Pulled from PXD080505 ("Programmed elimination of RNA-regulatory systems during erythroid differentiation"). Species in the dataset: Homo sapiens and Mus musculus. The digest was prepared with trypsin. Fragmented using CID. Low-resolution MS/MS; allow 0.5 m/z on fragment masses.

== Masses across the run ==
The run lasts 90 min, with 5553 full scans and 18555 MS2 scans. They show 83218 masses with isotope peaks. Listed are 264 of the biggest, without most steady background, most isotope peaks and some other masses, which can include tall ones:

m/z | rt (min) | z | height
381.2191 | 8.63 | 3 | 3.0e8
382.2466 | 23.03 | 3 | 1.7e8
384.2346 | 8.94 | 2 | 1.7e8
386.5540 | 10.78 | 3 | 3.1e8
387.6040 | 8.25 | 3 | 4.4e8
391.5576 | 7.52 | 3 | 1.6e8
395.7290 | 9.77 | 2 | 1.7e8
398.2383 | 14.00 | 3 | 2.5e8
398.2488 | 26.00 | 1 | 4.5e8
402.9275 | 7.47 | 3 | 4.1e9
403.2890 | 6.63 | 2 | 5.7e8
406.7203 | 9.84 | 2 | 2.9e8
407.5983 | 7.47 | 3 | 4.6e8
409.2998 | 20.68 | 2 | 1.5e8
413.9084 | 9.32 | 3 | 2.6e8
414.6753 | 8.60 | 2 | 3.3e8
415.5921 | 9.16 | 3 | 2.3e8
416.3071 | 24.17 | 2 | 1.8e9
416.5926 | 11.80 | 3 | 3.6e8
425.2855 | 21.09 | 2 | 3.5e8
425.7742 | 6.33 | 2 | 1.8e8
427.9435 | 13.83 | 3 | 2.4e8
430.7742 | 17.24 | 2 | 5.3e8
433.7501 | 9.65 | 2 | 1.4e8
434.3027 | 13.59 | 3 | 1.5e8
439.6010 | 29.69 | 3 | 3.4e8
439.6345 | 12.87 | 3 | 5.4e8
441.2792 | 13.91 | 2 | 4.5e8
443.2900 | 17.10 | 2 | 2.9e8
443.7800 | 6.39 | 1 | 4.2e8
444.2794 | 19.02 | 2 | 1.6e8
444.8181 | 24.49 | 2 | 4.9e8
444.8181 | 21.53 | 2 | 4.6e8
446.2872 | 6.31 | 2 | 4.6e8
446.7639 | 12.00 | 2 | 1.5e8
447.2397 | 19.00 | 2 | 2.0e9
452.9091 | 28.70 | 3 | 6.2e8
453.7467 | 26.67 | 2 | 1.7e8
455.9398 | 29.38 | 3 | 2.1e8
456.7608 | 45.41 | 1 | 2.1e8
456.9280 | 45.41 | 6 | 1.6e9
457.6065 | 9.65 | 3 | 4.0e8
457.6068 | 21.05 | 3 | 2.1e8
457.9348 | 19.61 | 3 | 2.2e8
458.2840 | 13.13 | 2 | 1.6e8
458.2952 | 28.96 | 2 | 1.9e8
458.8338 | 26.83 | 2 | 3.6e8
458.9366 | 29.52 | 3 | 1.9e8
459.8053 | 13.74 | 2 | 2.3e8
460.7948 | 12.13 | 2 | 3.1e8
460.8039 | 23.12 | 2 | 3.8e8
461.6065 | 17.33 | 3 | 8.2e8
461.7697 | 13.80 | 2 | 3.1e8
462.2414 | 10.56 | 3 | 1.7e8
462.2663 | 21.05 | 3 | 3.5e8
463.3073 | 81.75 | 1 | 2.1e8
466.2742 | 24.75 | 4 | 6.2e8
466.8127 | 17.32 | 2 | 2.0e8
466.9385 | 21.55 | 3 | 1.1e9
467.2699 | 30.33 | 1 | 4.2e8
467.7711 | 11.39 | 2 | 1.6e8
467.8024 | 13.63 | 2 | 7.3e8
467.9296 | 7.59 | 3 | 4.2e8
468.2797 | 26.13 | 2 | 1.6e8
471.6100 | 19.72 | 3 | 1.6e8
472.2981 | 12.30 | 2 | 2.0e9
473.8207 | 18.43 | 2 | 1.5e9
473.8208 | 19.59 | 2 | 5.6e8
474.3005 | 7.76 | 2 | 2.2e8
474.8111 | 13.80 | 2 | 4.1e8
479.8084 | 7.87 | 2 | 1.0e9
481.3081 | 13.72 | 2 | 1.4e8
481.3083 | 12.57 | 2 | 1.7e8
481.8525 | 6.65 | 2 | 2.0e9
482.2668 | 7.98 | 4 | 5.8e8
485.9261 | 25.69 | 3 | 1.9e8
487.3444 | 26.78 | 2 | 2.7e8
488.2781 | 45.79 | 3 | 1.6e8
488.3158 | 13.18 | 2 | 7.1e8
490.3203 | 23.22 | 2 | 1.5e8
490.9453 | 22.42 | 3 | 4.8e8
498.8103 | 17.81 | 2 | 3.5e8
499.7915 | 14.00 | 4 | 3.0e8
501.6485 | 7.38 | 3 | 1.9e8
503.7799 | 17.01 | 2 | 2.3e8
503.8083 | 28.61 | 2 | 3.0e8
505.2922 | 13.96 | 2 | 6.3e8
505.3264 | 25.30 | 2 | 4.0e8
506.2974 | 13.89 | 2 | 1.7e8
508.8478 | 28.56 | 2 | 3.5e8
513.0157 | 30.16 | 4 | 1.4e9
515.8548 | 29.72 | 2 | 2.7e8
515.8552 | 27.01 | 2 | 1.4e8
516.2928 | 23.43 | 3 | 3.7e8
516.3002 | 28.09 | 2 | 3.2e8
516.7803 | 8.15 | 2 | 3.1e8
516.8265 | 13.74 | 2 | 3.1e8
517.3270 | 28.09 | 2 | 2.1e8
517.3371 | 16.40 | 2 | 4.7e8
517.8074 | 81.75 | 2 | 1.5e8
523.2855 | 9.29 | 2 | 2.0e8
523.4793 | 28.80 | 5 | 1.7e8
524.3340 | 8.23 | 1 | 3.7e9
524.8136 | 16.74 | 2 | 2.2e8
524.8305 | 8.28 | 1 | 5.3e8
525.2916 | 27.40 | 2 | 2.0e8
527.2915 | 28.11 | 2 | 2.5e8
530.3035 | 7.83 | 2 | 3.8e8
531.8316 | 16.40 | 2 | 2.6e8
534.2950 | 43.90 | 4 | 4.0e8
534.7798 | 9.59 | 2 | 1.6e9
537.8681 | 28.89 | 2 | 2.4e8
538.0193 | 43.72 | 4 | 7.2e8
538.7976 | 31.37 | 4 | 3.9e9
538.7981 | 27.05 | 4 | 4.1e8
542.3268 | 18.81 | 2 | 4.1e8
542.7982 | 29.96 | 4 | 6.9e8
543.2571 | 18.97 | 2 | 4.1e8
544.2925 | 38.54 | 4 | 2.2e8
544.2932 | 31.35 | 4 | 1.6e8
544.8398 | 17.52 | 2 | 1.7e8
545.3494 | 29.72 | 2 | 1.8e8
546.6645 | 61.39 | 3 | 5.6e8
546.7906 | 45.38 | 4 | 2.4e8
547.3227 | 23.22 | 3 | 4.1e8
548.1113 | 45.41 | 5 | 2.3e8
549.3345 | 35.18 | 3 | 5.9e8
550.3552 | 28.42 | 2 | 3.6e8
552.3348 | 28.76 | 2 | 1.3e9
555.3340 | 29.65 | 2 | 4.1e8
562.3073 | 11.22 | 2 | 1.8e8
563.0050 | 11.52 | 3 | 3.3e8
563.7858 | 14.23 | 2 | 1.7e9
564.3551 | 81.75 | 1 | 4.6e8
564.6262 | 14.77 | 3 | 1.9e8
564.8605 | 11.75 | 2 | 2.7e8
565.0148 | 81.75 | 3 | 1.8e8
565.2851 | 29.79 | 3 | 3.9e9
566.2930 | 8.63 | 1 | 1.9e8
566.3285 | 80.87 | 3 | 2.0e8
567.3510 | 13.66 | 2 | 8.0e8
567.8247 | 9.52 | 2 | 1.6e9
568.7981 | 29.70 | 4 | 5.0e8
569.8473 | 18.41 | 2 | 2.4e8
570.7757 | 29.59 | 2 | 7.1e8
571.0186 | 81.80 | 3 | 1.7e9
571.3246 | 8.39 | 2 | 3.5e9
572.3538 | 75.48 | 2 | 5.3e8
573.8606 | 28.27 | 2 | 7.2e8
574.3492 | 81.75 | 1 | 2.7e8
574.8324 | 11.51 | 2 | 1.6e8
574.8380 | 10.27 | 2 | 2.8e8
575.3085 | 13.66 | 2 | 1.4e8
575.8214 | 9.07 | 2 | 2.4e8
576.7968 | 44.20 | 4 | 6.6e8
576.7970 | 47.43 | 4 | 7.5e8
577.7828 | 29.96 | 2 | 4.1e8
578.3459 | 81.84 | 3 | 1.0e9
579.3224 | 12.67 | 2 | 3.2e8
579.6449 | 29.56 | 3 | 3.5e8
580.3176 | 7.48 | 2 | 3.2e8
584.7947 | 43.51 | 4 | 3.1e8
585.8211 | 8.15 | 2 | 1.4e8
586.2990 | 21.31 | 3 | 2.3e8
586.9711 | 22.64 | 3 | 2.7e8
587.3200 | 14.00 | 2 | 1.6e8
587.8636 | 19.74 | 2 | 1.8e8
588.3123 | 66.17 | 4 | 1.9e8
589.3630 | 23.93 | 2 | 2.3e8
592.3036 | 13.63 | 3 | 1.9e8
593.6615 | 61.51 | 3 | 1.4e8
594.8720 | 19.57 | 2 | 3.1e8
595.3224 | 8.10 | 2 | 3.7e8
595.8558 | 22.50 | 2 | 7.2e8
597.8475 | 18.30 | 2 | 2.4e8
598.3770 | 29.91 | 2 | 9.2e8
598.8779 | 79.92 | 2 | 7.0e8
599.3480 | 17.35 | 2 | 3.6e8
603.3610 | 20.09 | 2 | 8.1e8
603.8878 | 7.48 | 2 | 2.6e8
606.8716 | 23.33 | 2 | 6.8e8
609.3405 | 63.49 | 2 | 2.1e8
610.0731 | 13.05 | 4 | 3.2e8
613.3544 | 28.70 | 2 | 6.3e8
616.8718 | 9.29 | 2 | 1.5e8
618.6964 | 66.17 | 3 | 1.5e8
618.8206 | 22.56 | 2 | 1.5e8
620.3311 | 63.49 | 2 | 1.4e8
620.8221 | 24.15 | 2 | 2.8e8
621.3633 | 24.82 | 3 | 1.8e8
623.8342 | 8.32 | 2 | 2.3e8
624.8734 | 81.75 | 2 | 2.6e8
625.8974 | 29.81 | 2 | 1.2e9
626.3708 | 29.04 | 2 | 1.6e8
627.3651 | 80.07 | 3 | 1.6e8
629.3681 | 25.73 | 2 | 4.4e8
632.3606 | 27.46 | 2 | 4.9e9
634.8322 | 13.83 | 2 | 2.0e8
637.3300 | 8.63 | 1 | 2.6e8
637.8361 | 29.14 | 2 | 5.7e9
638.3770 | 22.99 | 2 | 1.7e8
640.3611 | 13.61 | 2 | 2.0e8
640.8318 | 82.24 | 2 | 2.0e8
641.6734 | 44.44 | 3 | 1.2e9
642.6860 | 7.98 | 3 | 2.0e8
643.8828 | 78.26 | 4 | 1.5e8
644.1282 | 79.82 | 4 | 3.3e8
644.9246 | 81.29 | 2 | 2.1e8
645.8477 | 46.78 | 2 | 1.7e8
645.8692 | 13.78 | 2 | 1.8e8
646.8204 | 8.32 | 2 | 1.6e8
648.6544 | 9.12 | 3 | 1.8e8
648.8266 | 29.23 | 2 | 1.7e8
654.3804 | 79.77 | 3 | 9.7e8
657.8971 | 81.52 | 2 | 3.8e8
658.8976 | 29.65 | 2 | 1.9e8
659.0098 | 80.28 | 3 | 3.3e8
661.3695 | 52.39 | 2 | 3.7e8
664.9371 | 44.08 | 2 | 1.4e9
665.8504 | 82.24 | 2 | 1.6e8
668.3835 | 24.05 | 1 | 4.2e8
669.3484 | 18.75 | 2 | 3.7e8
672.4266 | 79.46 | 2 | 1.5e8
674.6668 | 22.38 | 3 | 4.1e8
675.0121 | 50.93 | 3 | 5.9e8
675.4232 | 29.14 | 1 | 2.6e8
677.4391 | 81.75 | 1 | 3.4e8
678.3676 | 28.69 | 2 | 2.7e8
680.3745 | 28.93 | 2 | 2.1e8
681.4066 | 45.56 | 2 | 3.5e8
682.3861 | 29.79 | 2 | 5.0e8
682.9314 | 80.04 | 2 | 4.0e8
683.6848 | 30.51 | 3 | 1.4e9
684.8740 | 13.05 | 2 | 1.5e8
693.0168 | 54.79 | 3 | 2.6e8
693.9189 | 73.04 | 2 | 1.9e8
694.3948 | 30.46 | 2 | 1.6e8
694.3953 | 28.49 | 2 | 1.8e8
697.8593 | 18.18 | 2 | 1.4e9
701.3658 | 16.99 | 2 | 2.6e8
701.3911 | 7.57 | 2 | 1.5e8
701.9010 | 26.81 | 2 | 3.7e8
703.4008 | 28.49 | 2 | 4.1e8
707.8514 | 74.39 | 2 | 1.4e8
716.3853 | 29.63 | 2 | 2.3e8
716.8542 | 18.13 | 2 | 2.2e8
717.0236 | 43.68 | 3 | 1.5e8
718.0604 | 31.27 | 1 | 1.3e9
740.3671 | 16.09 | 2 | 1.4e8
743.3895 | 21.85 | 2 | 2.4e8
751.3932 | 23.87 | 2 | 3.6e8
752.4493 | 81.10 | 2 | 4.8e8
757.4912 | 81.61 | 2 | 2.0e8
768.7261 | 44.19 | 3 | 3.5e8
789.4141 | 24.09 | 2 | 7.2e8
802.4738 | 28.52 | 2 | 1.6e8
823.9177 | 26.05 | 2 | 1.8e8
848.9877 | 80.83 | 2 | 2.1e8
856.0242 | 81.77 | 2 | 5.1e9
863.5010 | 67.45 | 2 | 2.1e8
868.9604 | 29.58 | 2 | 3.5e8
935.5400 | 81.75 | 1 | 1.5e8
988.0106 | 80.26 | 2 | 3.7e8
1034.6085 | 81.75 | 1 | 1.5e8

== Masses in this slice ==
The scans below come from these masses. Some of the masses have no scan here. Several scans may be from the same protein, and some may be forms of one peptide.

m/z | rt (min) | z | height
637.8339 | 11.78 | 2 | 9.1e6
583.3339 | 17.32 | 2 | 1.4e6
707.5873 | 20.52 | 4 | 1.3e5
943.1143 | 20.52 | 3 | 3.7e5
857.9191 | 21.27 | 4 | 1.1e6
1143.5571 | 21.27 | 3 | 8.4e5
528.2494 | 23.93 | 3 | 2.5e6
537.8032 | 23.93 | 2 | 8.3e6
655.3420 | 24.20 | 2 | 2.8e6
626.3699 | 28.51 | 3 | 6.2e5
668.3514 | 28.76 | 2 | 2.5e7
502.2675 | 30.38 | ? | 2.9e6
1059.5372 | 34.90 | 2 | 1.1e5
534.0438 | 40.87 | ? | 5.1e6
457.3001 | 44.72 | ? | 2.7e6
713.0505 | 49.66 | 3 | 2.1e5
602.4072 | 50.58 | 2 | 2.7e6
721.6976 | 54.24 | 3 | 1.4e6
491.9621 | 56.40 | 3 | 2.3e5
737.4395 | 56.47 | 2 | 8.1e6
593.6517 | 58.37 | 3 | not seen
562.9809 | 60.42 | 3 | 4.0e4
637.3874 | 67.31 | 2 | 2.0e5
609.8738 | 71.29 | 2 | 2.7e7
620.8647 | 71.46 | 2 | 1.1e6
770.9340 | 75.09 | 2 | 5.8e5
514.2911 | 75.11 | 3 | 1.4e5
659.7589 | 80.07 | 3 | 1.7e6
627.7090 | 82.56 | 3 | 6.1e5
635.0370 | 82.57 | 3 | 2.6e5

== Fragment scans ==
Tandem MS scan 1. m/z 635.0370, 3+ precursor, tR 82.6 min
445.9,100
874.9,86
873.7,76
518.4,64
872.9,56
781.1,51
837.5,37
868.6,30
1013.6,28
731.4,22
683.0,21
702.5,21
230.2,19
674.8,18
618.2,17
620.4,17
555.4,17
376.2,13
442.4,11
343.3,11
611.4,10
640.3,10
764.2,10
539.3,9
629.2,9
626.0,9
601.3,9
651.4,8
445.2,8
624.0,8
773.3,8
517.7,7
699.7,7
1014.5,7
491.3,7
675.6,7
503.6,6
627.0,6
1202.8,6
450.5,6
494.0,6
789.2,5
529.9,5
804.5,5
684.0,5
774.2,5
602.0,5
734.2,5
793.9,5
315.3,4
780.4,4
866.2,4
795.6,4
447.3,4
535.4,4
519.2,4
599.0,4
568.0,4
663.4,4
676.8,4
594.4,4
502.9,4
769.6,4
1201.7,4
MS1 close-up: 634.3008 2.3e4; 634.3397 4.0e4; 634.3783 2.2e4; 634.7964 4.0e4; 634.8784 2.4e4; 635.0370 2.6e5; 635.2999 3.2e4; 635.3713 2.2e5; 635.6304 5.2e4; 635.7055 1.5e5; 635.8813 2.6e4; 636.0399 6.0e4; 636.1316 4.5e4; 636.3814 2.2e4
Assignments: y1 +K[TMT6plex] at 376.2, y2 +Y at 539.3, y3 +T at 640.3, y5 +VE at 868.6, y8 +PVD[Cation:Na] at 1201.7, y8++ at 601.3, y9++ +F at 674.8, y10++ +I at 731.4, y11++ +V at 781.1, b1 +[TMT6plex]-I at 343.3, b2 +V at 442.4, b3 +I at 555.4, b4 +F at 702.5, b7++ +PVD[Cation:Na] at 518.4, b8++ +V at 568.0, b10++ +ET at 683.0, a1 at 315.3, p-H2O+++ at 629.2
Candidate: [TMT6plex]-IVIFPVDVETYK[TMT6plex] + a sodium ion in place of a proton (+21.982 Da) (site open), fairly confident

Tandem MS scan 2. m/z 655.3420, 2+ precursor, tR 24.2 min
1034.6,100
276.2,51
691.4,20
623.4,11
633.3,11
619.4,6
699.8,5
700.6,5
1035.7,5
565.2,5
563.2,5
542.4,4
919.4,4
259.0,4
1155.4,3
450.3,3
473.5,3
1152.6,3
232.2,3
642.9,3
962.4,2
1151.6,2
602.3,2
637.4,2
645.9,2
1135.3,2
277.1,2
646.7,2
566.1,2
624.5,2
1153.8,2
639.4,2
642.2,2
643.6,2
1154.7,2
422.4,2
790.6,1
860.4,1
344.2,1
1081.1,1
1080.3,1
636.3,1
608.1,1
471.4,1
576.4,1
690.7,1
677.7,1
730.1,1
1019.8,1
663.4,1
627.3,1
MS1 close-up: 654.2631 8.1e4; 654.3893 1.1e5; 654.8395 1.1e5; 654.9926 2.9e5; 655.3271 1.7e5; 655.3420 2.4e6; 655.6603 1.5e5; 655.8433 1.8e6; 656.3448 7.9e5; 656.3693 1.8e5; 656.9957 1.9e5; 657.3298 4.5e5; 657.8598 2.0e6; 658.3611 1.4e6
Assignments: y2 +TR at 276.2, y5 +PMD at 619.4, b2 +[TMT6plex]-GY at 450.3, b3 +L at 563.2, b4 +Q at 691.4, b6 +PM at 919.4, b7 +D at 1034.6, y5-NH3 at 602.3, b7 isotope at 1035.7
Candidate: [TMT6plex]-GYLQPMDTR, confident

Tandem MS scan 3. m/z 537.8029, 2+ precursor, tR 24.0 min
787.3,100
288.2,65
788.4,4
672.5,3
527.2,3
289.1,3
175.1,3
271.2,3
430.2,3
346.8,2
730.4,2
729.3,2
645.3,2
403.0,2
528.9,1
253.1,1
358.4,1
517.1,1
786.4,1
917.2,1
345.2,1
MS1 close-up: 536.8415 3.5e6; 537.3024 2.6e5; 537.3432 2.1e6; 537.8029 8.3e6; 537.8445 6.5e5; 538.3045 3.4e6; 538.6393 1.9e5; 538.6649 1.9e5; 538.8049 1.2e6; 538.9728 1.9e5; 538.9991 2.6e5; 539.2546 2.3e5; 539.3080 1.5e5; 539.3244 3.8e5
Assignments: y1 +R at 175.1, y2 +L at 288.2, b2 +[TMT6plex]-AE at 430.2, b4 +LE at 672.5, b5 +D at 787.3, y2-NH3 at 271.2, b5 isotope at 788.4
Candidate: [TMT6plex]-AELEDLR, tentative; alternatively [TMT6plex]-AEIEDIR, doubtful; alternatively [TMT6plex]-AEIEDLR, doubtful
The sequence fits with Ile and with Leu.

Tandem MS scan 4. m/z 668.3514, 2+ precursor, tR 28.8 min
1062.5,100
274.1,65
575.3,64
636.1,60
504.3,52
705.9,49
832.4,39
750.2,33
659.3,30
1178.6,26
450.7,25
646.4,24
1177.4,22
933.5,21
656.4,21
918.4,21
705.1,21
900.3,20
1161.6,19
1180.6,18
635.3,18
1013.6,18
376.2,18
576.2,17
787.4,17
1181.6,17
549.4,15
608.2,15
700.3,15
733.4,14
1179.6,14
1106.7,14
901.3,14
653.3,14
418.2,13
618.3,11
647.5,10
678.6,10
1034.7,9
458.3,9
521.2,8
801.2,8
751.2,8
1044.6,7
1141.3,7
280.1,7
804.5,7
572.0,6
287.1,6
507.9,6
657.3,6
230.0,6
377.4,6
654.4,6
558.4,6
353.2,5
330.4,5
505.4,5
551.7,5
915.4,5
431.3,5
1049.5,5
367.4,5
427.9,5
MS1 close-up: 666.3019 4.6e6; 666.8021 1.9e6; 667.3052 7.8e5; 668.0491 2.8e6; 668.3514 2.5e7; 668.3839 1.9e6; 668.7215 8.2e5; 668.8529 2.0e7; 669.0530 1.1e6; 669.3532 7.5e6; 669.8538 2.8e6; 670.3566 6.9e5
Assignments: y2 +VR at 274.1, y4 +TE at 504.3, y6 +PV at 700.3, y7 +S at 787.4, y8 +M at 918.4, y9 +M at 1049.5, b1 +[TMT6plex]-G at 287.1, b2 +M at 418.2, b3 +M at 549.4, b4 +S at 636.1, b5 +P at 733.4, b6 +V at 832.4, b7 +T at 933.5, b8 +E at 1062.5, b9 +V at 1161.6, y8-H2O++ at 450.7, b4-H2O at 618.3, b7-H2O at 915.4, a3 at 521.2, a4 at 608.2, a6 at 804.5, p-H2O++ at 659.3, y4 isotope at 505.4
Candidate: [TMT6plex]-GMMSPVTEVR, confident

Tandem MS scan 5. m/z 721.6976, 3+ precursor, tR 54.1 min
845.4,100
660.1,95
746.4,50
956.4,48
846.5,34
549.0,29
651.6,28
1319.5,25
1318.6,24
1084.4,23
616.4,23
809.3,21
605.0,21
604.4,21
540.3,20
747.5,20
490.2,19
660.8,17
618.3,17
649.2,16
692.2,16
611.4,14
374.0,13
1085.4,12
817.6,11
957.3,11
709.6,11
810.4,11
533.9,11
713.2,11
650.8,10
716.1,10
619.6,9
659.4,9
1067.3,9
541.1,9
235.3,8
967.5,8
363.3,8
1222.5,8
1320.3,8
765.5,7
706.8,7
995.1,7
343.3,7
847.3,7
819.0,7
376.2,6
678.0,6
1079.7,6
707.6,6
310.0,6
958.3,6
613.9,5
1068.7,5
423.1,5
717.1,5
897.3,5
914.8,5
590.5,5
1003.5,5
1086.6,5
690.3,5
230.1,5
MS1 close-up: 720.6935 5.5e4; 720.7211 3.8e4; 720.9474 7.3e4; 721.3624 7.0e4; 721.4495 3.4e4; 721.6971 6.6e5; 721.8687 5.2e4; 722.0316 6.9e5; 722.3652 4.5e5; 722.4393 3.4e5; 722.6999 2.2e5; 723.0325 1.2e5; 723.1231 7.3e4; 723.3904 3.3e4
Assignments: y5 at 649.2, y6 +C[Carbamidomethyl] at 809.3, y7 +F at 956.4, y8 +Q at 1084.4, y9++ +H at 611.4, y10 +P at 1318.6, y10++ at 660.1, y11++ +V at 709.6, b1 +[TMT6plex]-L at 343.3, b2 +F at 490.2, b3 +Q at 618.3, b4 +Q at 746.4, b5 +V at 845.4, b7 +PH at 1079.7, b7++ at 540.3, b8++ +Q at 604.4, b9++ +F at 678.0, b14++ at 995.1, y8-H2O++ at 533.9, y10-H2O++ at 650.8, b4 isotope at 747.5, y6 isotope at 810.4, b5 isotope at 846.5, y7 isotope at 957.3, y8 isotope at 1085.4
Candidate: [TMT6plex]-LFQQVPHQFC[Carbamidomethyl]NTVC[Carbamidomethyl]R, confident

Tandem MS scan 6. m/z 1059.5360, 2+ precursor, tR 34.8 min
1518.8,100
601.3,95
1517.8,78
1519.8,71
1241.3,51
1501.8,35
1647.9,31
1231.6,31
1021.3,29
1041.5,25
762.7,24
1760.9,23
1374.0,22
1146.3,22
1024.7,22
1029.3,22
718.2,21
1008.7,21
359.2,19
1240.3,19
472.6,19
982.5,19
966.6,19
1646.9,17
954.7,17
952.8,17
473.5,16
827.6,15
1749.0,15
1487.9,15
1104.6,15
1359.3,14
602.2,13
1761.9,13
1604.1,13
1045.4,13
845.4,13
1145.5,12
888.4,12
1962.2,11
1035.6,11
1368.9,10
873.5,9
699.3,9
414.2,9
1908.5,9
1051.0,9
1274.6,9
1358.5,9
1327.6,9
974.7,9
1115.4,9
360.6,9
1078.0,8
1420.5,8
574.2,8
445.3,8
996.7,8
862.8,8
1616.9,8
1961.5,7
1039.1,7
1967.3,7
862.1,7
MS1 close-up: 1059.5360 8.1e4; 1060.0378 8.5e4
Assignments: y7 at 888.4, y9 +QE at 1145.5, y12 +PFQ at 1517.8, y13 +E at 1646.9, b1 +[TMT6plex]-E at 359.2, b3 +LE at 601.3, b5 +PF at 845.4, b5-H2O at 827.6, b3 isotope at 602.2
Candidate: [TMT6plex]-ELEPFQQEQQENTIR, confident

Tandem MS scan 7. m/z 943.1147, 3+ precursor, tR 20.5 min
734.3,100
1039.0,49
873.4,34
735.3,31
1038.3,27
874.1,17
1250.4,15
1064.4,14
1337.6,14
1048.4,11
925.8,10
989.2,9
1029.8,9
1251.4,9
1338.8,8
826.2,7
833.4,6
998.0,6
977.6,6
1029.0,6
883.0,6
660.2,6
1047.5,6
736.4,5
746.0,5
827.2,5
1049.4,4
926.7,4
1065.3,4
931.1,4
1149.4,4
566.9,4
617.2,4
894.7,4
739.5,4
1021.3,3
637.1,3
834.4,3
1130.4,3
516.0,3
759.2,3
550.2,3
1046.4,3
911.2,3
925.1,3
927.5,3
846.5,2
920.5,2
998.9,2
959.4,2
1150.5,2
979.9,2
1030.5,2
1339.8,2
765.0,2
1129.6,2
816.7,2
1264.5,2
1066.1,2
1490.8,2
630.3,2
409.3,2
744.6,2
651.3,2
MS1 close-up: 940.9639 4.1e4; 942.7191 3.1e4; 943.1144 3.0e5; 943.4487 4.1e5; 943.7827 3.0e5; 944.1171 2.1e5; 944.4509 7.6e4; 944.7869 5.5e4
Assignments: y6 at 550.2, y7 +S at 637.1, y8 +P at 734.3, y9 +V at 833.4, y10 +S at 920.5, y11 +G at 977.6, y12 +S at 1064.4, y16 at 1490.8, y16++ at 746.0, b4 at 630.3, b5 +E at 759.2, b6 +S at 846.5, b8 +TT at 1048.4, b9 +T at 1149.4, b10 +T at 1250.4, b11 +S at 1337.6, b16++ at 925.8, b18++ +GS at 998.0, y11-H2O at 959.4, y12-H2O at 1046.4, b8-H2O at 1030.5, b15-H2O++ at 873.4, b18-H2O++ at 989.2, b19-H2O++ at 1038.3, y8 isotope at 735.3, y9 isotope at 834.4, b8 isotope at 1049.4, y12 isotope at 1065.3, b9 isotope at 1150.5, b10 isotope at 1251.4, b11 isotope at 1338.8
Candidate: [TMT6plex]-SPSEESTTTTSPESISGSVPSSGSSGR, confident

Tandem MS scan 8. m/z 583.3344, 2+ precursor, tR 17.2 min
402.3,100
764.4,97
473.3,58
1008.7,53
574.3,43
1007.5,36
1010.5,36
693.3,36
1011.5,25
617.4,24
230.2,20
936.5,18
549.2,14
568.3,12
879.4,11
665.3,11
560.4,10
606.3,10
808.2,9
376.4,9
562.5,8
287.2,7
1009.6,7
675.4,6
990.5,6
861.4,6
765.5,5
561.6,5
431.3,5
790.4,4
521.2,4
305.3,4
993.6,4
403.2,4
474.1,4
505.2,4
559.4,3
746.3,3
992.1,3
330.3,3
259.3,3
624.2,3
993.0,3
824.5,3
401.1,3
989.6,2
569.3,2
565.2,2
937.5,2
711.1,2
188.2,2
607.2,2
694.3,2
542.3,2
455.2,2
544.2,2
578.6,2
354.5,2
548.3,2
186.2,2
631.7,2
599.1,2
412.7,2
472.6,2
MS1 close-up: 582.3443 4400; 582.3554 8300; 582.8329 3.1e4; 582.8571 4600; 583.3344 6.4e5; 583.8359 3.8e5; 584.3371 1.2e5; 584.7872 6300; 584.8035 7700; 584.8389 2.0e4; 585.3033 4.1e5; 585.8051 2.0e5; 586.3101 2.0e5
Assignments: y1 +K[TMT6plex] at 376.4, y2 +P at 473.3, y3 +S at 560.4, y4 +G at 617.4, y5 +F at 764.4, y6 +D at 879.4, b1 +[TMT6plex]-G at 287.2, b2 +D at 402.3, b3 +F at 549.2, b4 +G at 606.3, b5 +S at 693.3, b6 +P at 790.4, y6-H2O at 861.4, b5-H2O at 675.4, a1 at 259.3, a5 at 665.3, p-H2O++ at 574.3, b2 isotope at 403.2, b4 isotope at 607.2, b5 isotope at 694.3, y5 isotope at 765.5
Candidate: [TMT6plex]-GDFGSPK[TMT6plex], confident

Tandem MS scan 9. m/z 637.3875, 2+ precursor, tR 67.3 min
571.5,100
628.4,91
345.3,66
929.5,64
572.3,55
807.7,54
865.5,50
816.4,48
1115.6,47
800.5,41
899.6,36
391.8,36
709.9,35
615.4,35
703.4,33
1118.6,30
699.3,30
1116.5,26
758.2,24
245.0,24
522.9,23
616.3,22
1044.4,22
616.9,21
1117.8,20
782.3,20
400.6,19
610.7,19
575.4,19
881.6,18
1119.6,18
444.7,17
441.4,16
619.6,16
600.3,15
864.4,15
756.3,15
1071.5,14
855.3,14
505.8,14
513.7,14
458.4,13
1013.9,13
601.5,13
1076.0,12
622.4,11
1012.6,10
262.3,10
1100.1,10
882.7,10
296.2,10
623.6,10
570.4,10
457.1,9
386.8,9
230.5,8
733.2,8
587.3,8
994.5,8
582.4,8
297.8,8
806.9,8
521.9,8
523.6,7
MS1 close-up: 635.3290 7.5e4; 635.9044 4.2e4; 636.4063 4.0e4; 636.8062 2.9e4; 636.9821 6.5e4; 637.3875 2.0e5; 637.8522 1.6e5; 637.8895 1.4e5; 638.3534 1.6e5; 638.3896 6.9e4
Assignments: y2 +SR at 262.3, y5 +TVL at 575.4, y6 +Q at 703.4, y7 +I at 816.4, y8 +I at 929.5, b1 +[TMT6plex]-D at 345.3, b2 +I at 458.4, b3 +I at 571.5, b4 +Q at 699.3, b5 +T at 800.5, b6 +V at 899.6, b7 +L at 1012.6, b6-H2O at 881.6, b7-H2O at 994.5, p-H2O++ at 628.4, b6-H2O isotope at 882.7
Candidate: [TMT6plex]-DIIQTVLSR, confident

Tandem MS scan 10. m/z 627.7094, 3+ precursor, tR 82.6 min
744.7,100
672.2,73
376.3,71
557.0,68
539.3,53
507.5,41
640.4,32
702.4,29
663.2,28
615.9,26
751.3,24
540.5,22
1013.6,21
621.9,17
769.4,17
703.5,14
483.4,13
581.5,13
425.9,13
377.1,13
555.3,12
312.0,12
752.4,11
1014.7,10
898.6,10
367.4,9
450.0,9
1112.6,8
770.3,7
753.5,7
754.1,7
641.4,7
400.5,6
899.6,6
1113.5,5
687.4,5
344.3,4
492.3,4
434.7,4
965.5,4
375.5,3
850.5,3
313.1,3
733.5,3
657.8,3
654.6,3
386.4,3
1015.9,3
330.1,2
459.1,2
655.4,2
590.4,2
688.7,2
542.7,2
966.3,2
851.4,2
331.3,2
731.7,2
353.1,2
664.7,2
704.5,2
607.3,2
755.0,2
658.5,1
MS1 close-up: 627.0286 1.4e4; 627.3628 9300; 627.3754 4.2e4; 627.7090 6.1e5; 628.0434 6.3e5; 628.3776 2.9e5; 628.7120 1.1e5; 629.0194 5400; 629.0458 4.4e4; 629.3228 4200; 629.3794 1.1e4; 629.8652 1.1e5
Compared with scan 1, the neutral mass is about 21.98 Da lighter. Shared peaks include scan 1's b3, b4, y1, y2 and y3. Shifted by that mass, divided by the ion's charge: that scan's b7++ to 507.5, b8++ to 557.0, b10++ to 672.2, y8++ to 590.4.
Assignments: y1 +K[TMT6plex] at 376.3, y2 +Y at 539.3, y3 +T at 640.4, y4 +E at 769.4, y5++ +V at 434.7, y6++ +D at 492.3, y8++ +PV at 590.4, b3 +[TMT6plex]-IVI at 555.3, b4 +F at 702.4, b6 +PV at 898.6, b6++ at 450.0, b7 +D at 1013.6, b7++ at 507.5, b8 +V at 1112.6, b8++ at 557.0, b10++ +ET at 672.2, y4-H2O at 751.3, y5-H2O at 850.5, y6-H2O at 965.5, y6-H2O++ at 483.4, y8-H2O++ at 581.5, b11-H2O++ at 744.7, y2 isotope at 540.5, y3 isotope at 641.4, b4 isotope at 703.5, y4 isotope at 770.3, y5-H2O isotope at 851.4, b6 isotope at 899.6, y6-H2O isotope at 966.3, b7 isotope at 1014.7, b8 isotope at 1113.5
Candidate: [TMT6plex]-IVIFPVDVETYK[TMT6plex], confident

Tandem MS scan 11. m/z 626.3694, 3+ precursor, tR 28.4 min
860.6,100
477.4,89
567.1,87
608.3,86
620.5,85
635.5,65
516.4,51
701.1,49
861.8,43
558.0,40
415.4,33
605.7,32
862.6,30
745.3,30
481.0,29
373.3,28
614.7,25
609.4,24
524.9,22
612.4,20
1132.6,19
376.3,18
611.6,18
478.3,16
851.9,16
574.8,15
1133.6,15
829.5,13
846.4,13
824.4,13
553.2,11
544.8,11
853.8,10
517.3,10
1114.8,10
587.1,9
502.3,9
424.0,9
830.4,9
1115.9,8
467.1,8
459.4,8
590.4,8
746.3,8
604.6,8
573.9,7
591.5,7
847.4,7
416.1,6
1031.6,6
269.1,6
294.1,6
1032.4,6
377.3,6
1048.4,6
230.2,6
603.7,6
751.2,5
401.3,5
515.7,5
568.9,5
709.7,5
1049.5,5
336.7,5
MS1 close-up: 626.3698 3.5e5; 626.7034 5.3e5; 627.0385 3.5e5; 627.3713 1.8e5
Assignments: y1 +K[TMT6plex] at 376.3, y2 +T at 477.4, y3 +M at 608.3, y4 +H at 745.3, y4++ at 373.3, y5 +T at 846.4, y7 +MA at 1048.4, y7++ at 524.9, b1++ +[TMT6plex]-K[TMT6plex] at 294.1, b3 +LE at 829.5, b3++ at 415.4, b4++ +M at 481.0, b5 +A at 1031.6, b5++ at 516.4, b6 +T at 1132.6, b6++ at 567.1, b7++ +H at 635.5, b8++ +M at 701.1, y3-H2O at 590.4, b6-H2O++ at 558.0, y5++ or b7+++ at 424.0, p-H2O+++ at 620.5, y1 isotope at 377.3, y2 isotope at 478.3, y3 isotope at 609.4, y4 isotope at 746.3, b3 isotope at 830.4, y5 isotope at 847.4, b6 isotope at 1133.6
Candidate: [TMT6plex]-K[TMT6plex]LEMATHMTK[TMT6plex], confident

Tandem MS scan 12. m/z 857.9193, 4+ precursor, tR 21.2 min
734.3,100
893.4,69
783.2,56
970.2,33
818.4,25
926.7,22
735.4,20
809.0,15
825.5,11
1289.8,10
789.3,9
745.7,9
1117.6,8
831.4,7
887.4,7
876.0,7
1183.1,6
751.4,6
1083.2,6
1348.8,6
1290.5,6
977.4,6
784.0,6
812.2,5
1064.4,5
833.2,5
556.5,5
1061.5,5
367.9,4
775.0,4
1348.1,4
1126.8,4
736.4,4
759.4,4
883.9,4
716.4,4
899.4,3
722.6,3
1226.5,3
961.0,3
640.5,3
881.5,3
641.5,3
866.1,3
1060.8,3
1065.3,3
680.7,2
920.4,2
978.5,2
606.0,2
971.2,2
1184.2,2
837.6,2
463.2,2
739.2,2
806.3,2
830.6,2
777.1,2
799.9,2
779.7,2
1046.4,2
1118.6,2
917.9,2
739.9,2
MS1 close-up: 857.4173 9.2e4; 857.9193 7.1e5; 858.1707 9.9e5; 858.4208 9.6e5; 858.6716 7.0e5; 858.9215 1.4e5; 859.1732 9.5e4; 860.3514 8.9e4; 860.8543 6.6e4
Against scan 7, this peptide measures about 601.33 Da heavier. The peaks in common include that scan's y8, y10, y11, y12 and y16++. Shifted by that mass, divided by the ion's charge: that scan's b16++ to 1226.5 (b19++ here).
Assignments: y5 at 463.2, y8 +PSS at 734.3, y10 +SV at 920.4, y11 +G at 977.4, y12 +S at 1064.4, y16++ at 745.7, y17++ +S at 789.3, b3 +[TMT6plex]-EDK[TMT6plex] at 831.4, b10++ at 775.0, b11++ +T at 825.5, b12++ +T at 876.0, b13++ +T at 926.7, b14++ +S at 970.2, b16++ +PE at 1083.2, b18++ +SI at 1183.1, b19++ +S at 1226.5, b22++ +GSV at 1348.1, y8-H2O at 716.4, b17-H2O++ at 1117.6, b21-H2O++ at 1289.8, y8 isotope at 735.4, y11 isotope at 978.5, y12 isotope at 1065.3
Candidate: [TMT6plex]-EDK[TMT6plex]SPSEESTTTTSPESISGSVPSSGSSGR, confident

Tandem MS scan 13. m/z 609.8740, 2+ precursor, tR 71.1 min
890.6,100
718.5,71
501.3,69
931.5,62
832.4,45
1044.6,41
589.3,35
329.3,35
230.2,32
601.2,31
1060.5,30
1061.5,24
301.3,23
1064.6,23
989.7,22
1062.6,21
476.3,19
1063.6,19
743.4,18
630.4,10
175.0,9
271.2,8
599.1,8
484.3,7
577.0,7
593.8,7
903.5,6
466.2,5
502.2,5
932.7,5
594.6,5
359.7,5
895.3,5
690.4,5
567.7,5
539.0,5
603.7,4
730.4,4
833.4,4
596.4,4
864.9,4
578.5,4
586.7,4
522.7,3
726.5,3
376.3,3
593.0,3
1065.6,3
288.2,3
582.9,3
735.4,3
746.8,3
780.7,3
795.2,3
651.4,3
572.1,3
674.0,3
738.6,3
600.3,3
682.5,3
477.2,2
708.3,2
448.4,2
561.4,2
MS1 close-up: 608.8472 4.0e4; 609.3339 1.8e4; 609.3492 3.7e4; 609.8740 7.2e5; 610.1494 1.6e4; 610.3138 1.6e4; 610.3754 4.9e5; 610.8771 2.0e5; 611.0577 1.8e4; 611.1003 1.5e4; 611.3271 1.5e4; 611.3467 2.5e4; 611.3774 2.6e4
Assignments: y1 +R at 175.0, y2 +I at 288.2, y4 +NV at 501.3, y5 +E at 630.4, y6 +L at 743.4, y7 +F at 890.6, b1 +[TMT6plex]-V at 329.3, b2 +F at 476.3, b3 +L at 589.3, b4 +E at 718.5, b5 +N at 832.4, b6 +V at 931.5, b7 +I at 1044.6, y2-NH3 at 271.2, y4-NH3 at 484.3, a1 at 301.3, a2 at 448.4, a3 at 561.4, a4 at 690.4, a6 at 903.5, p-H2O++ at 601.2, b2 isotope at 477.2, y4 isotope at 502.2, b5 isotope at 833.4
Candidate: [TMT6plex]-VFLENVIR, confident

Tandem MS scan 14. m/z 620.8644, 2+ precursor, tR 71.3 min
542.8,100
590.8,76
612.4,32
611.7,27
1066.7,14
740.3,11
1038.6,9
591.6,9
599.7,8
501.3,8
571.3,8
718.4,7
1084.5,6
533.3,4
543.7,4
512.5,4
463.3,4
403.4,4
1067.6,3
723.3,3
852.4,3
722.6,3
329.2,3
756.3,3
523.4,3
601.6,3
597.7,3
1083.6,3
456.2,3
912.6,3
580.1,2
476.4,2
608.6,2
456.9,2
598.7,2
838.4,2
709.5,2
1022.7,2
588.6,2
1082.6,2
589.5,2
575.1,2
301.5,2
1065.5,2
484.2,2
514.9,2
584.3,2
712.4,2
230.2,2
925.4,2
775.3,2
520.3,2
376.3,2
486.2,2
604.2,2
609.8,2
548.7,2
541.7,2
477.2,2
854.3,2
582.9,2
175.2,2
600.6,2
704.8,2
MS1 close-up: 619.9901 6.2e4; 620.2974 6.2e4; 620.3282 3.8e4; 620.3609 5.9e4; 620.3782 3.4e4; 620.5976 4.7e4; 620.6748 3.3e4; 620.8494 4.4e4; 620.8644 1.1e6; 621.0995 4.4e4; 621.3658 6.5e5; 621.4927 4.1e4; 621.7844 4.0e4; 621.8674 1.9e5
Relative to scan 13, the neutral mass is about 21.98 Da heavier. The peaks in common include that scan's b1, b2 and y4. Moved by the same mass: that scan's b4 to 740.3, b7 to 1066.7, y7 to 912.6.
Assignments: y4 at 501.3, y7 +FLE[Cation:Na] at 912.6, y7++ at 456.9, b1 +[TMT6plex]-V at 329.2, b2 +F at 476.4, b4 +LE[Cation:Na] at 740.3, b7 +NVI at 1066.7, b3-H2O at 571.3, b4-H2O at 722.6, a7 at 1038.6, p-H2O++ at 611.7, b7 isotope at 1067.6
Candidate: [TMT6plex]-VFLENVIR with a sodium ion in place of a proton (+21.982 Da) (unlocalised), fairly confident

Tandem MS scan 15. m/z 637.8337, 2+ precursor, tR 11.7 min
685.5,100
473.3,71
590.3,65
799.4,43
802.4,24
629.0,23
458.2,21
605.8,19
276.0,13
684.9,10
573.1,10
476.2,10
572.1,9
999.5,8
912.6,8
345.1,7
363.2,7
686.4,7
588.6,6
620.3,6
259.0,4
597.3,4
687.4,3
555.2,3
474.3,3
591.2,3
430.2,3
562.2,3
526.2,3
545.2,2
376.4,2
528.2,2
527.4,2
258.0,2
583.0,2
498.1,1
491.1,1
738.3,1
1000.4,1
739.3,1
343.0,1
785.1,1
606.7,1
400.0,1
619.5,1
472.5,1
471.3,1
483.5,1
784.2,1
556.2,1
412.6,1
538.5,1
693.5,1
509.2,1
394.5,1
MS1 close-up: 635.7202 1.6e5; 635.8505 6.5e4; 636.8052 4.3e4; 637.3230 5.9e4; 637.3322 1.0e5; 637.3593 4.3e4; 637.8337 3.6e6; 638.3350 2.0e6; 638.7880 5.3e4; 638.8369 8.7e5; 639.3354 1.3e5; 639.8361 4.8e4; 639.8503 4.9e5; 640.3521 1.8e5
Assignments: y1 +K[TMT6plex] at 376.4, y2 +P at 473.3, y3 +D at 588.6, y4 +P at 685.5, y5 +N at 799.4, y6 +L at 912.6, y7 +S at 999.5, b2 +M[Oxidation]Q at 276.0, b3 +S at 363.2, b4 +L at 476.2, b5 +N at 590.3, b7 +PD at 802.4, b2-NH3 at 259.0, b3-H2O at 345.1, b4-H2O at 458.2, b5-H2O at 572.1, b5-NH3 at 573.1, p-H2O++ at 629.0, y2 isotope at 474.3, b5 isotope at 591.2, y4 isotope at 686.4, y7 isotope at 1000.4
Candidate: M[Oxidation]QSLNPDPK[TMT6plex], confident

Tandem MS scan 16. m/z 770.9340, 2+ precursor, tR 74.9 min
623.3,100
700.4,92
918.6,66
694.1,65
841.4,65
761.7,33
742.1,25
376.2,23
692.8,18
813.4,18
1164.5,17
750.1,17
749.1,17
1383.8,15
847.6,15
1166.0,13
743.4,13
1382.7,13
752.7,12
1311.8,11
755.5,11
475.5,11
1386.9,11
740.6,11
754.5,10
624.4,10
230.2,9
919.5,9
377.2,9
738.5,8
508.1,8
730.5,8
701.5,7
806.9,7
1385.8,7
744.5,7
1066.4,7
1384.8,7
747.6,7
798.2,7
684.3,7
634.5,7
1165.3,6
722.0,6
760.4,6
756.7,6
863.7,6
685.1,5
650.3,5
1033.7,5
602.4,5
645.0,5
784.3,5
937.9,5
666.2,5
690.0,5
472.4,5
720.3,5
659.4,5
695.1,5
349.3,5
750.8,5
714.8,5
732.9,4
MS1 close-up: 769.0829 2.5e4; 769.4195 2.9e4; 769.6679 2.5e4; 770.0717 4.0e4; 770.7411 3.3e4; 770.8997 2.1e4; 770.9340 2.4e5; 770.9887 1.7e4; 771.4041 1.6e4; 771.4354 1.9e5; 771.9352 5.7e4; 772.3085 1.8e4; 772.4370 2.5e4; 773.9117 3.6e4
Assignments: y1 +K[TMT6plex] at 376.2, y2 +V at 475.5, y4 +PQ at 700.4, y5 +F at 847.6, y6 +A at 918.6, y7 +D at 1033.7, y8 +M at 1164.5, b2 +[TMT6plex]-FM at 508.1, b3 +D at 623.3, b4 +A at 694.1, b5 +F at 841.4, b7 +PQ at 1066.4, a1 at 349.3, a5 at 813.4, p-H2O++ at 761.7, b3 isotope at 624.4, b4 isotope at 695.1, y4 isotope at 701.5, y6 isotope at 919.5
Candidate: [TMT6plex]-FMDAFPQVK[TMT6plex], confident

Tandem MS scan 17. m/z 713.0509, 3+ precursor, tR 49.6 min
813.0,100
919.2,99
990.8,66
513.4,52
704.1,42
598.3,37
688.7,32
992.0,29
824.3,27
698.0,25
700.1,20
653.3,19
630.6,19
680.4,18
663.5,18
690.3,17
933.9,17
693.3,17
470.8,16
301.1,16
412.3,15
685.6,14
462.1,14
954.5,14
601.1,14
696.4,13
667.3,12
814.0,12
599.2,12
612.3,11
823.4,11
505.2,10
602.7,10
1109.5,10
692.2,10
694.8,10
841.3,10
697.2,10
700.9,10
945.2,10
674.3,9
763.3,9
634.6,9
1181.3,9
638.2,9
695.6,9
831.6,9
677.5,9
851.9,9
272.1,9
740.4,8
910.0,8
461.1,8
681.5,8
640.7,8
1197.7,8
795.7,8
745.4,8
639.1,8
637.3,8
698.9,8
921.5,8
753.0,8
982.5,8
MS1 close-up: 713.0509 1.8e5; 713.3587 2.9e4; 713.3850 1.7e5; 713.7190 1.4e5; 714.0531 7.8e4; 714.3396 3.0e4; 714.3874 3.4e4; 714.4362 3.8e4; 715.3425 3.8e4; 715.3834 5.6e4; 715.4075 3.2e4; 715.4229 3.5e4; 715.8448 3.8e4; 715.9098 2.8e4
Assignments: y2 +PR at 272.1, y5 +PQR at 653.3, y14++ at 763.3, y15++ +V at 813.0, y17++ +PD at 919.2, b1 +[TMT6plex]-A at 301.1, b3 +PD at 513.4, b4 +V at 612.3, b5 +Q at 740.4, b16++ at 933.9, b17++ +P at 982.5, y6-NH3 at 693.3, y8++ or b7++ at 470.8, b6-H2O or y7-H2O at 823.4, y7-NH3 or b6-NH3 at 824.3, y7 or b6 at 841.3, b10 or y11 at 1197.7
Candidate: [TMT6plex]-APDVQTVAGEVMGPQRPR, confident

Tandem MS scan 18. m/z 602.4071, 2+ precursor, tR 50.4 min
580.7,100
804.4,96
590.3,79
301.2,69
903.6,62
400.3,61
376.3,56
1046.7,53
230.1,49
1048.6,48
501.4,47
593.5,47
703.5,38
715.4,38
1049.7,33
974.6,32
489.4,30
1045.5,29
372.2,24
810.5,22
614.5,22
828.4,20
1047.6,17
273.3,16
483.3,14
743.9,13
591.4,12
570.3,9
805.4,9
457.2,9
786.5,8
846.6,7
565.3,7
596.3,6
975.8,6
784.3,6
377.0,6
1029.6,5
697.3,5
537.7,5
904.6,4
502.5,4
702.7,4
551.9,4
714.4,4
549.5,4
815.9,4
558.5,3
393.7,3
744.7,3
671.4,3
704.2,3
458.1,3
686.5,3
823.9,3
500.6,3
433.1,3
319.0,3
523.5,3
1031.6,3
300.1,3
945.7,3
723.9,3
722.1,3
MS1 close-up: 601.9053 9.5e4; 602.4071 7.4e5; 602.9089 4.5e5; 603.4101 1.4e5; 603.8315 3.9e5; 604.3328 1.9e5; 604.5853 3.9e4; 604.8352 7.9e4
Assignments: y1 +K[TMT6plex] at 376.3, y2 +L at 489.4, y3 +T at 590.3, y4 +I at 703.5, y5 +T at 804.4, y6 +V at 903.6, b1 +[TMT6plex]-A at 301.2, b2 +V at 400.3, b3 +T at 501.4, b4 +I at 614.5, b5 +T at 715.4, b6 +L at 828.4, y4-NH3 at 686.5, y5-H2O at 786.5, b3-H2O at 483.3, b4-H2O at 596.3, b5-H2O at 697.3, b6-H2O at 810.5, a1 at 273.3, a2 at 372.2, p-H2O++ at 593.5, b3 isotope at 502.5, y3 isotope at 591.4, y5 isotope at 805.4, y6 isotope at 904.6
Candidate: [TMT6plex]-AVTITLK[TMT6plex], confident

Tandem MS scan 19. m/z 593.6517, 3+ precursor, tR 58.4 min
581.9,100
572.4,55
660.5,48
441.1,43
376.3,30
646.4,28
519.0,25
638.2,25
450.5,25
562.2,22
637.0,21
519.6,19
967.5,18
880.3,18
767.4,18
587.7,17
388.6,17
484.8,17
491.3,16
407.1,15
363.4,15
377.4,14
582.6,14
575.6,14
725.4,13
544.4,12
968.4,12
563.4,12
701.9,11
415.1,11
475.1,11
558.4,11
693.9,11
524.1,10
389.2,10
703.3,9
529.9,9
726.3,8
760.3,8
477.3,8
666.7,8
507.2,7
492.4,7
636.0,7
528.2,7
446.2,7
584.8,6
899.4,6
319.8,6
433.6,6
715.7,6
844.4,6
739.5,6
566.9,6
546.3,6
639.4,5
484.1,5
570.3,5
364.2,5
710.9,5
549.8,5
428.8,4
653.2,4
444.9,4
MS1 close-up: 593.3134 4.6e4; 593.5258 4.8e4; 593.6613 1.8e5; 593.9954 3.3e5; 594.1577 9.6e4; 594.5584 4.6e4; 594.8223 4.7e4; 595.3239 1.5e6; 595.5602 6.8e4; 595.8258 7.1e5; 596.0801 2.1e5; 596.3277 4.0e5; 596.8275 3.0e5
Assignments: y1 +K[TMT6plex] at 376.3, y2 +D at 491.3, y3 +M[Oxidation] at 638.2, y3++ at 319.8, y4 +S at 725.4, y4++ at 363.4, y6 +SS at 899.4, y6++ at 450.5, y9++ +FLL at 637.0, b2 +[TMT6plex]-NY at 507.2, b4 +FL at 767.4, b5++ +L at 441.1, b6 +S at 967.5, b6++ at 484.8, b7-H2O++ at 519.0, p-H2O+++ at 587.7, y3 isotope at 639.4, b6 isotope at 968.4
Candidate: [TMT6plex]-NYFLLSSSM[Oxidation]DK[TMT6plex], confident

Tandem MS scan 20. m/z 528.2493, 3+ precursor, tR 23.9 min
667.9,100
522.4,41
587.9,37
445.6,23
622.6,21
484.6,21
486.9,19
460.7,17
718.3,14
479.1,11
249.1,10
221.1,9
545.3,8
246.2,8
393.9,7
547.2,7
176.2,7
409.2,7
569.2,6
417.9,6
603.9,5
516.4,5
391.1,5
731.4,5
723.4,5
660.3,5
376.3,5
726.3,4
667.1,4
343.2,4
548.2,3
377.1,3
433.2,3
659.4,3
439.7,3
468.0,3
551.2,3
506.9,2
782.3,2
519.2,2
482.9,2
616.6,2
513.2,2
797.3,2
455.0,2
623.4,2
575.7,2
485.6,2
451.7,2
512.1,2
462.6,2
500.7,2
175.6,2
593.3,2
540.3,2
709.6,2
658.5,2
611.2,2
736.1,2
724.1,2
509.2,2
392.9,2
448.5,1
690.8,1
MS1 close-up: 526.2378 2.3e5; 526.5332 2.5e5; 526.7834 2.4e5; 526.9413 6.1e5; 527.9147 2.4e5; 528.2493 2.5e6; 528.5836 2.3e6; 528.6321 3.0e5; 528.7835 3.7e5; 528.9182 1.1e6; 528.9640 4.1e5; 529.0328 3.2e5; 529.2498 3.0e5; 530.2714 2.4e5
Assignments: y1 +K[TMT6plex] at 376.3, y2 +G at 433.2, y5++ +THD at 393.9, y6++ +W at 486.9, y8++ +MA at 587.9, y9++ +C[Carbamidomethyl] at 667.9, y9+++ at 445.6, y10++ +T at 718.3, b2 +FT at 249.1, b3 +C[Carbamidomethyl] at 409.2, b6 +MAW at 797.3, b9++ +THD at 575.7, a2 at 221.1
Candidate: FTC[Carbamidomethyl]MAWTHDGK[TMT6plex], confident

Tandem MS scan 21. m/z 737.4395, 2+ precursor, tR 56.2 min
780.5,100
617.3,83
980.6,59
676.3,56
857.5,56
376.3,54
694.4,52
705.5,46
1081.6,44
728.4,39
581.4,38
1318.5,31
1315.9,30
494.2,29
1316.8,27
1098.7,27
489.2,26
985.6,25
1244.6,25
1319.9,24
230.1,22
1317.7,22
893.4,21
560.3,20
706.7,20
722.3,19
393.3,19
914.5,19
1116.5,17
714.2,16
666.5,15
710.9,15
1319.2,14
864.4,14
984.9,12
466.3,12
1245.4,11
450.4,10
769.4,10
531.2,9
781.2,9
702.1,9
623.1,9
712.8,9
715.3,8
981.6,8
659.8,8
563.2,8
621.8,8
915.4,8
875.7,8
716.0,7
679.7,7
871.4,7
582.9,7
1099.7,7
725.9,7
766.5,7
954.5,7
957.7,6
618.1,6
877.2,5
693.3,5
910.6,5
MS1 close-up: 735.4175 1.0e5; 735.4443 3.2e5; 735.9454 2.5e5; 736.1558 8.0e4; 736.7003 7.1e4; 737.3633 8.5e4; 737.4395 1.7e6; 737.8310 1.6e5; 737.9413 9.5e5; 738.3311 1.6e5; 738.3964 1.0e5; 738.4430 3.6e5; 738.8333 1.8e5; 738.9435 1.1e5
Assignments: y1 +K[TMT6plex] at 376.3, y2 +L at 489.2, y3 +A at 560.3, y4 +G at 617.3, y5 +Y at 780.5, y6 +I at 893.4, y7 +S at 980.6, y8 +T at 1081.6, b1 +[TMT6plex]-Y at 393.3, b2 +T at 494.2, b3 +S at 581.4, b4 +I at 694.4, b5 +Y at 857.5, b6 +G at 914.5, b7 +A at 985.6, b8 +L at 1098.7, b3-H2O at 563.2, b4-H2O at 676.3, a2 at 466.3, p-H2O++ at 728.4, y4 isotope at 618.1, b6 isotope at 915.4, y7 isotope at 981.6, b8 isotope at 1099.7
Candidate: [TMT6plex]-YTSIYGALK[TMT6plex], confident

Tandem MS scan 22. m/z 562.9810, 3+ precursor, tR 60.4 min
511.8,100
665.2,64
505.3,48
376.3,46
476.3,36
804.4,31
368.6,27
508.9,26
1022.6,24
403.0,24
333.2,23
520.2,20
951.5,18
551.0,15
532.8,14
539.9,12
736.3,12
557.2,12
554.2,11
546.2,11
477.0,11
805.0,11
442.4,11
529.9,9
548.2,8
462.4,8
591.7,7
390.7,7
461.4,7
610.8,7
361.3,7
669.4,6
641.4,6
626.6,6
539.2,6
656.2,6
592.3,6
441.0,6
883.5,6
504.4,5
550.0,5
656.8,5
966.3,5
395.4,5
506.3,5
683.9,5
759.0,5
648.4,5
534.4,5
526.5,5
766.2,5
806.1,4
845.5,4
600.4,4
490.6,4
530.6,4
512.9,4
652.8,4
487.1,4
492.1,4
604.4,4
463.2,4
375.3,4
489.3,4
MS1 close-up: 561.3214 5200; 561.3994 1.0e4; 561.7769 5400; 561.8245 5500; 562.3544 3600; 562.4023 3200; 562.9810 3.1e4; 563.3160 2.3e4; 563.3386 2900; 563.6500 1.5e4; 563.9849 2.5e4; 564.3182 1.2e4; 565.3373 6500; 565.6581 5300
Assignments: y1 +K[TMT6plex] at 376.3, y2 +E at 505.3, y3 +C[Carbamidomethyl] at 665.2, y3++ at 333.2, y4 +A at 736.3, y4++ at 368.6, y5 +F at 883.5, b4 at 641.4, b5 +Y at 804.4, b5++ at 403.0, b6 +F at 951.5, b6++ at 476.3, b7 +A at 1022.6, b7++ at 511.8, b2 or y5++ at 442.4, p-H2O+++ at 557.2, y2 isotope at 506.3
Candidate: [TMT6plex]-VIQAYFAC[Carbamidomethyl]EK[TMT6plex], leaning; alternatively [TMT6plex]-VLQAYFAC[Carbamidomethyl]EK[TMT6plex], doubtful
The sequence fits with Ile and with Leu.

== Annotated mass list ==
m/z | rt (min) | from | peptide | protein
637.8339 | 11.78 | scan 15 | M[Oxidation]QSLNPDPK[TMT6plex] | Slc25a37
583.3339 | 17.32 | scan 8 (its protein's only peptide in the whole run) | [TMT6plex]-GDFGSPK[TMT6plex] | Ddb1 (rests on one peptide)
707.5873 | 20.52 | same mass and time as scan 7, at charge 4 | [TMT6plex]-SPSEESTTTTSPESISGSVPSSGSSGR | Rad23a
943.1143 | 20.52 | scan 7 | [TMT6plex]-SPSEESTTTTSPESISGSVPSSGSSGR | Rad23a
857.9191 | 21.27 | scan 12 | [TMT6plex]-EDK[TMT6plex]SPSEESTTTTSPESISGSVPSSGSSGR | Rad23a
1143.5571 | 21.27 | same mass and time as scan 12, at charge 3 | [TMT6plex]-EDK[TMT6plex]SPSEESTTTTSPESISGSVPSSGSSGR | Rad23a
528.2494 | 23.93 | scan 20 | FTC[Carbamidomethyl]MAWTHDGK[TMT6plex] | Prep
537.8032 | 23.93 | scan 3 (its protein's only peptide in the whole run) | [TMT6plex]-AELEDLR (I or L uncertain) | Rnf20 (or a close relative) (rests on one peptide)
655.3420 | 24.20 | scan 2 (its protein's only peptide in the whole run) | [TMT6plex]-GYLQPMDTR | Trappc13 (rests on one peptide)
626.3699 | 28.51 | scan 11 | [TMT6plex]-K[TMT6plex]LEMATHMTK[TMT6plex] | Swap70
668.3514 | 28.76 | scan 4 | [TMT6plex]-GMMSPVTEVR | Ecpas
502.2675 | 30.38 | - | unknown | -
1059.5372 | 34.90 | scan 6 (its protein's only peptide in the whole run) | [TMT6plex]-ELEPFQQEQQENTIR | Tnfrsf14 (rests on one peptide)
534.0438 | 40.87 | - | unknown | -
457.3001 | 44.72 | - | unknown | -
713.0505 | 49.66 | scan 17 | [TMT6plex]-APDVQTVAGEVMGPQRPR | Wdr44
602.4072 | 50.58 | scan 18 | [TMT6plex]-AVTITLK[TMT6plex] | Rad23a
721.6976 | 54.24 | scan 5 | [TMT6plex]-LFQQVPHQFC[Carbamidomethyl]NTVC[Carbamidomethyl]R | Parp9
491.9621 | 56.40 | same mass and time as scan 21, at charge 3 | [TMT6plex]-YTSIYGALK[TMT6plex] | Slc25a37
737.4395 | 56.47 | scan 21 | [TMT6plex]-YTSIYGALK[TMT6plex] | Slc25a37
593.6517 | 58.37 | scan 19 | [TMT6plex]-NYFLLSSSM[Oxidation]DK[TMT6plex] | Wdr44
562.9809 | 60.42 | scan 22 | [TMT6plex]-VIQAYFAC[Carbamidomethyl]EK[TMT6plex] (I or L uncertain) | Rad23a (or a close relative)
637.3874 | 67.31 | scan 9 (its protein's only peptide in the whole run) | [TMT6plex]-DIIQTVLSR | Ap1s3 (rests on one peptide)
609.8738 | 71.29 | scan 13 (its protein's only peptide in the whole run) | [TMT6plex]-VFLENVIR | H4c1 (rests on one peptide)
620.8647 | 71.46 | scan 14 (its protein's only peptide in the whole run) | [TMT6plex]-VFLENVIR and a sodium ion in place of a proton (+21.982 Da), position not fixed by the fragments | H4c1 (rests on one peptide)
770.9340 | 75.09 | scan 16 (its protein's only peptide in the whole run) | [TMT6plex]-FMDAFPQVK[TMT6plex] | Apol8 (rests on one peptide)
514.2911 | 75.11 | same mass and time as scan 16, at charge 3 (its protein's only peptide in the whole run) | [TMT6plex]-FMDAFPQVK[TMT6plex] | Apol8 (rests on one peptide)
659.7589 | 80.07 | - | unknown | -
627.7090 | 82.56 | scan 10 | [TMT6plex]-IVIFPVDVETYK[TMT6plex] | Parp9
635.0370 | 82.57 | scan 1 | [TMT6plex]-IVIFPVDVETYK[TMT6plex] + a sodium ion in place of a proton (+21.982 Da) (site open) | Parp9

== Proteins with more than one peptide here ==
- Scans 1, 5 and 10: 2 peptides of Protein mono-ADP-ribosyltransferase PARP9 (Parp9, Q8CAS9). These scans cover residues 471-482 and 710-724 of its 866 residues.
- Scans 7, 12, 18 and 22: 4 peptides of UV excision repair protein RAD23 homolog A (Rad23a, P54726). These scans cover residues 2-8, 120-149 and 337-346 of its 363 residues. 1 of the peptides could also come from a close relative.
- Scans 15 and 21: 2 peptides of Mitoferrin-1 (Slc25a37, Q920G8). These scans cover residues 73-81 and 84-92 of its 338 residues.
- Scans 17 and 19: 2 peptides of WD repeat-containing protein 44 (Wdr44, Q6NVE8). These scans cover residues 326-343 and 620-630 of its 915 residues.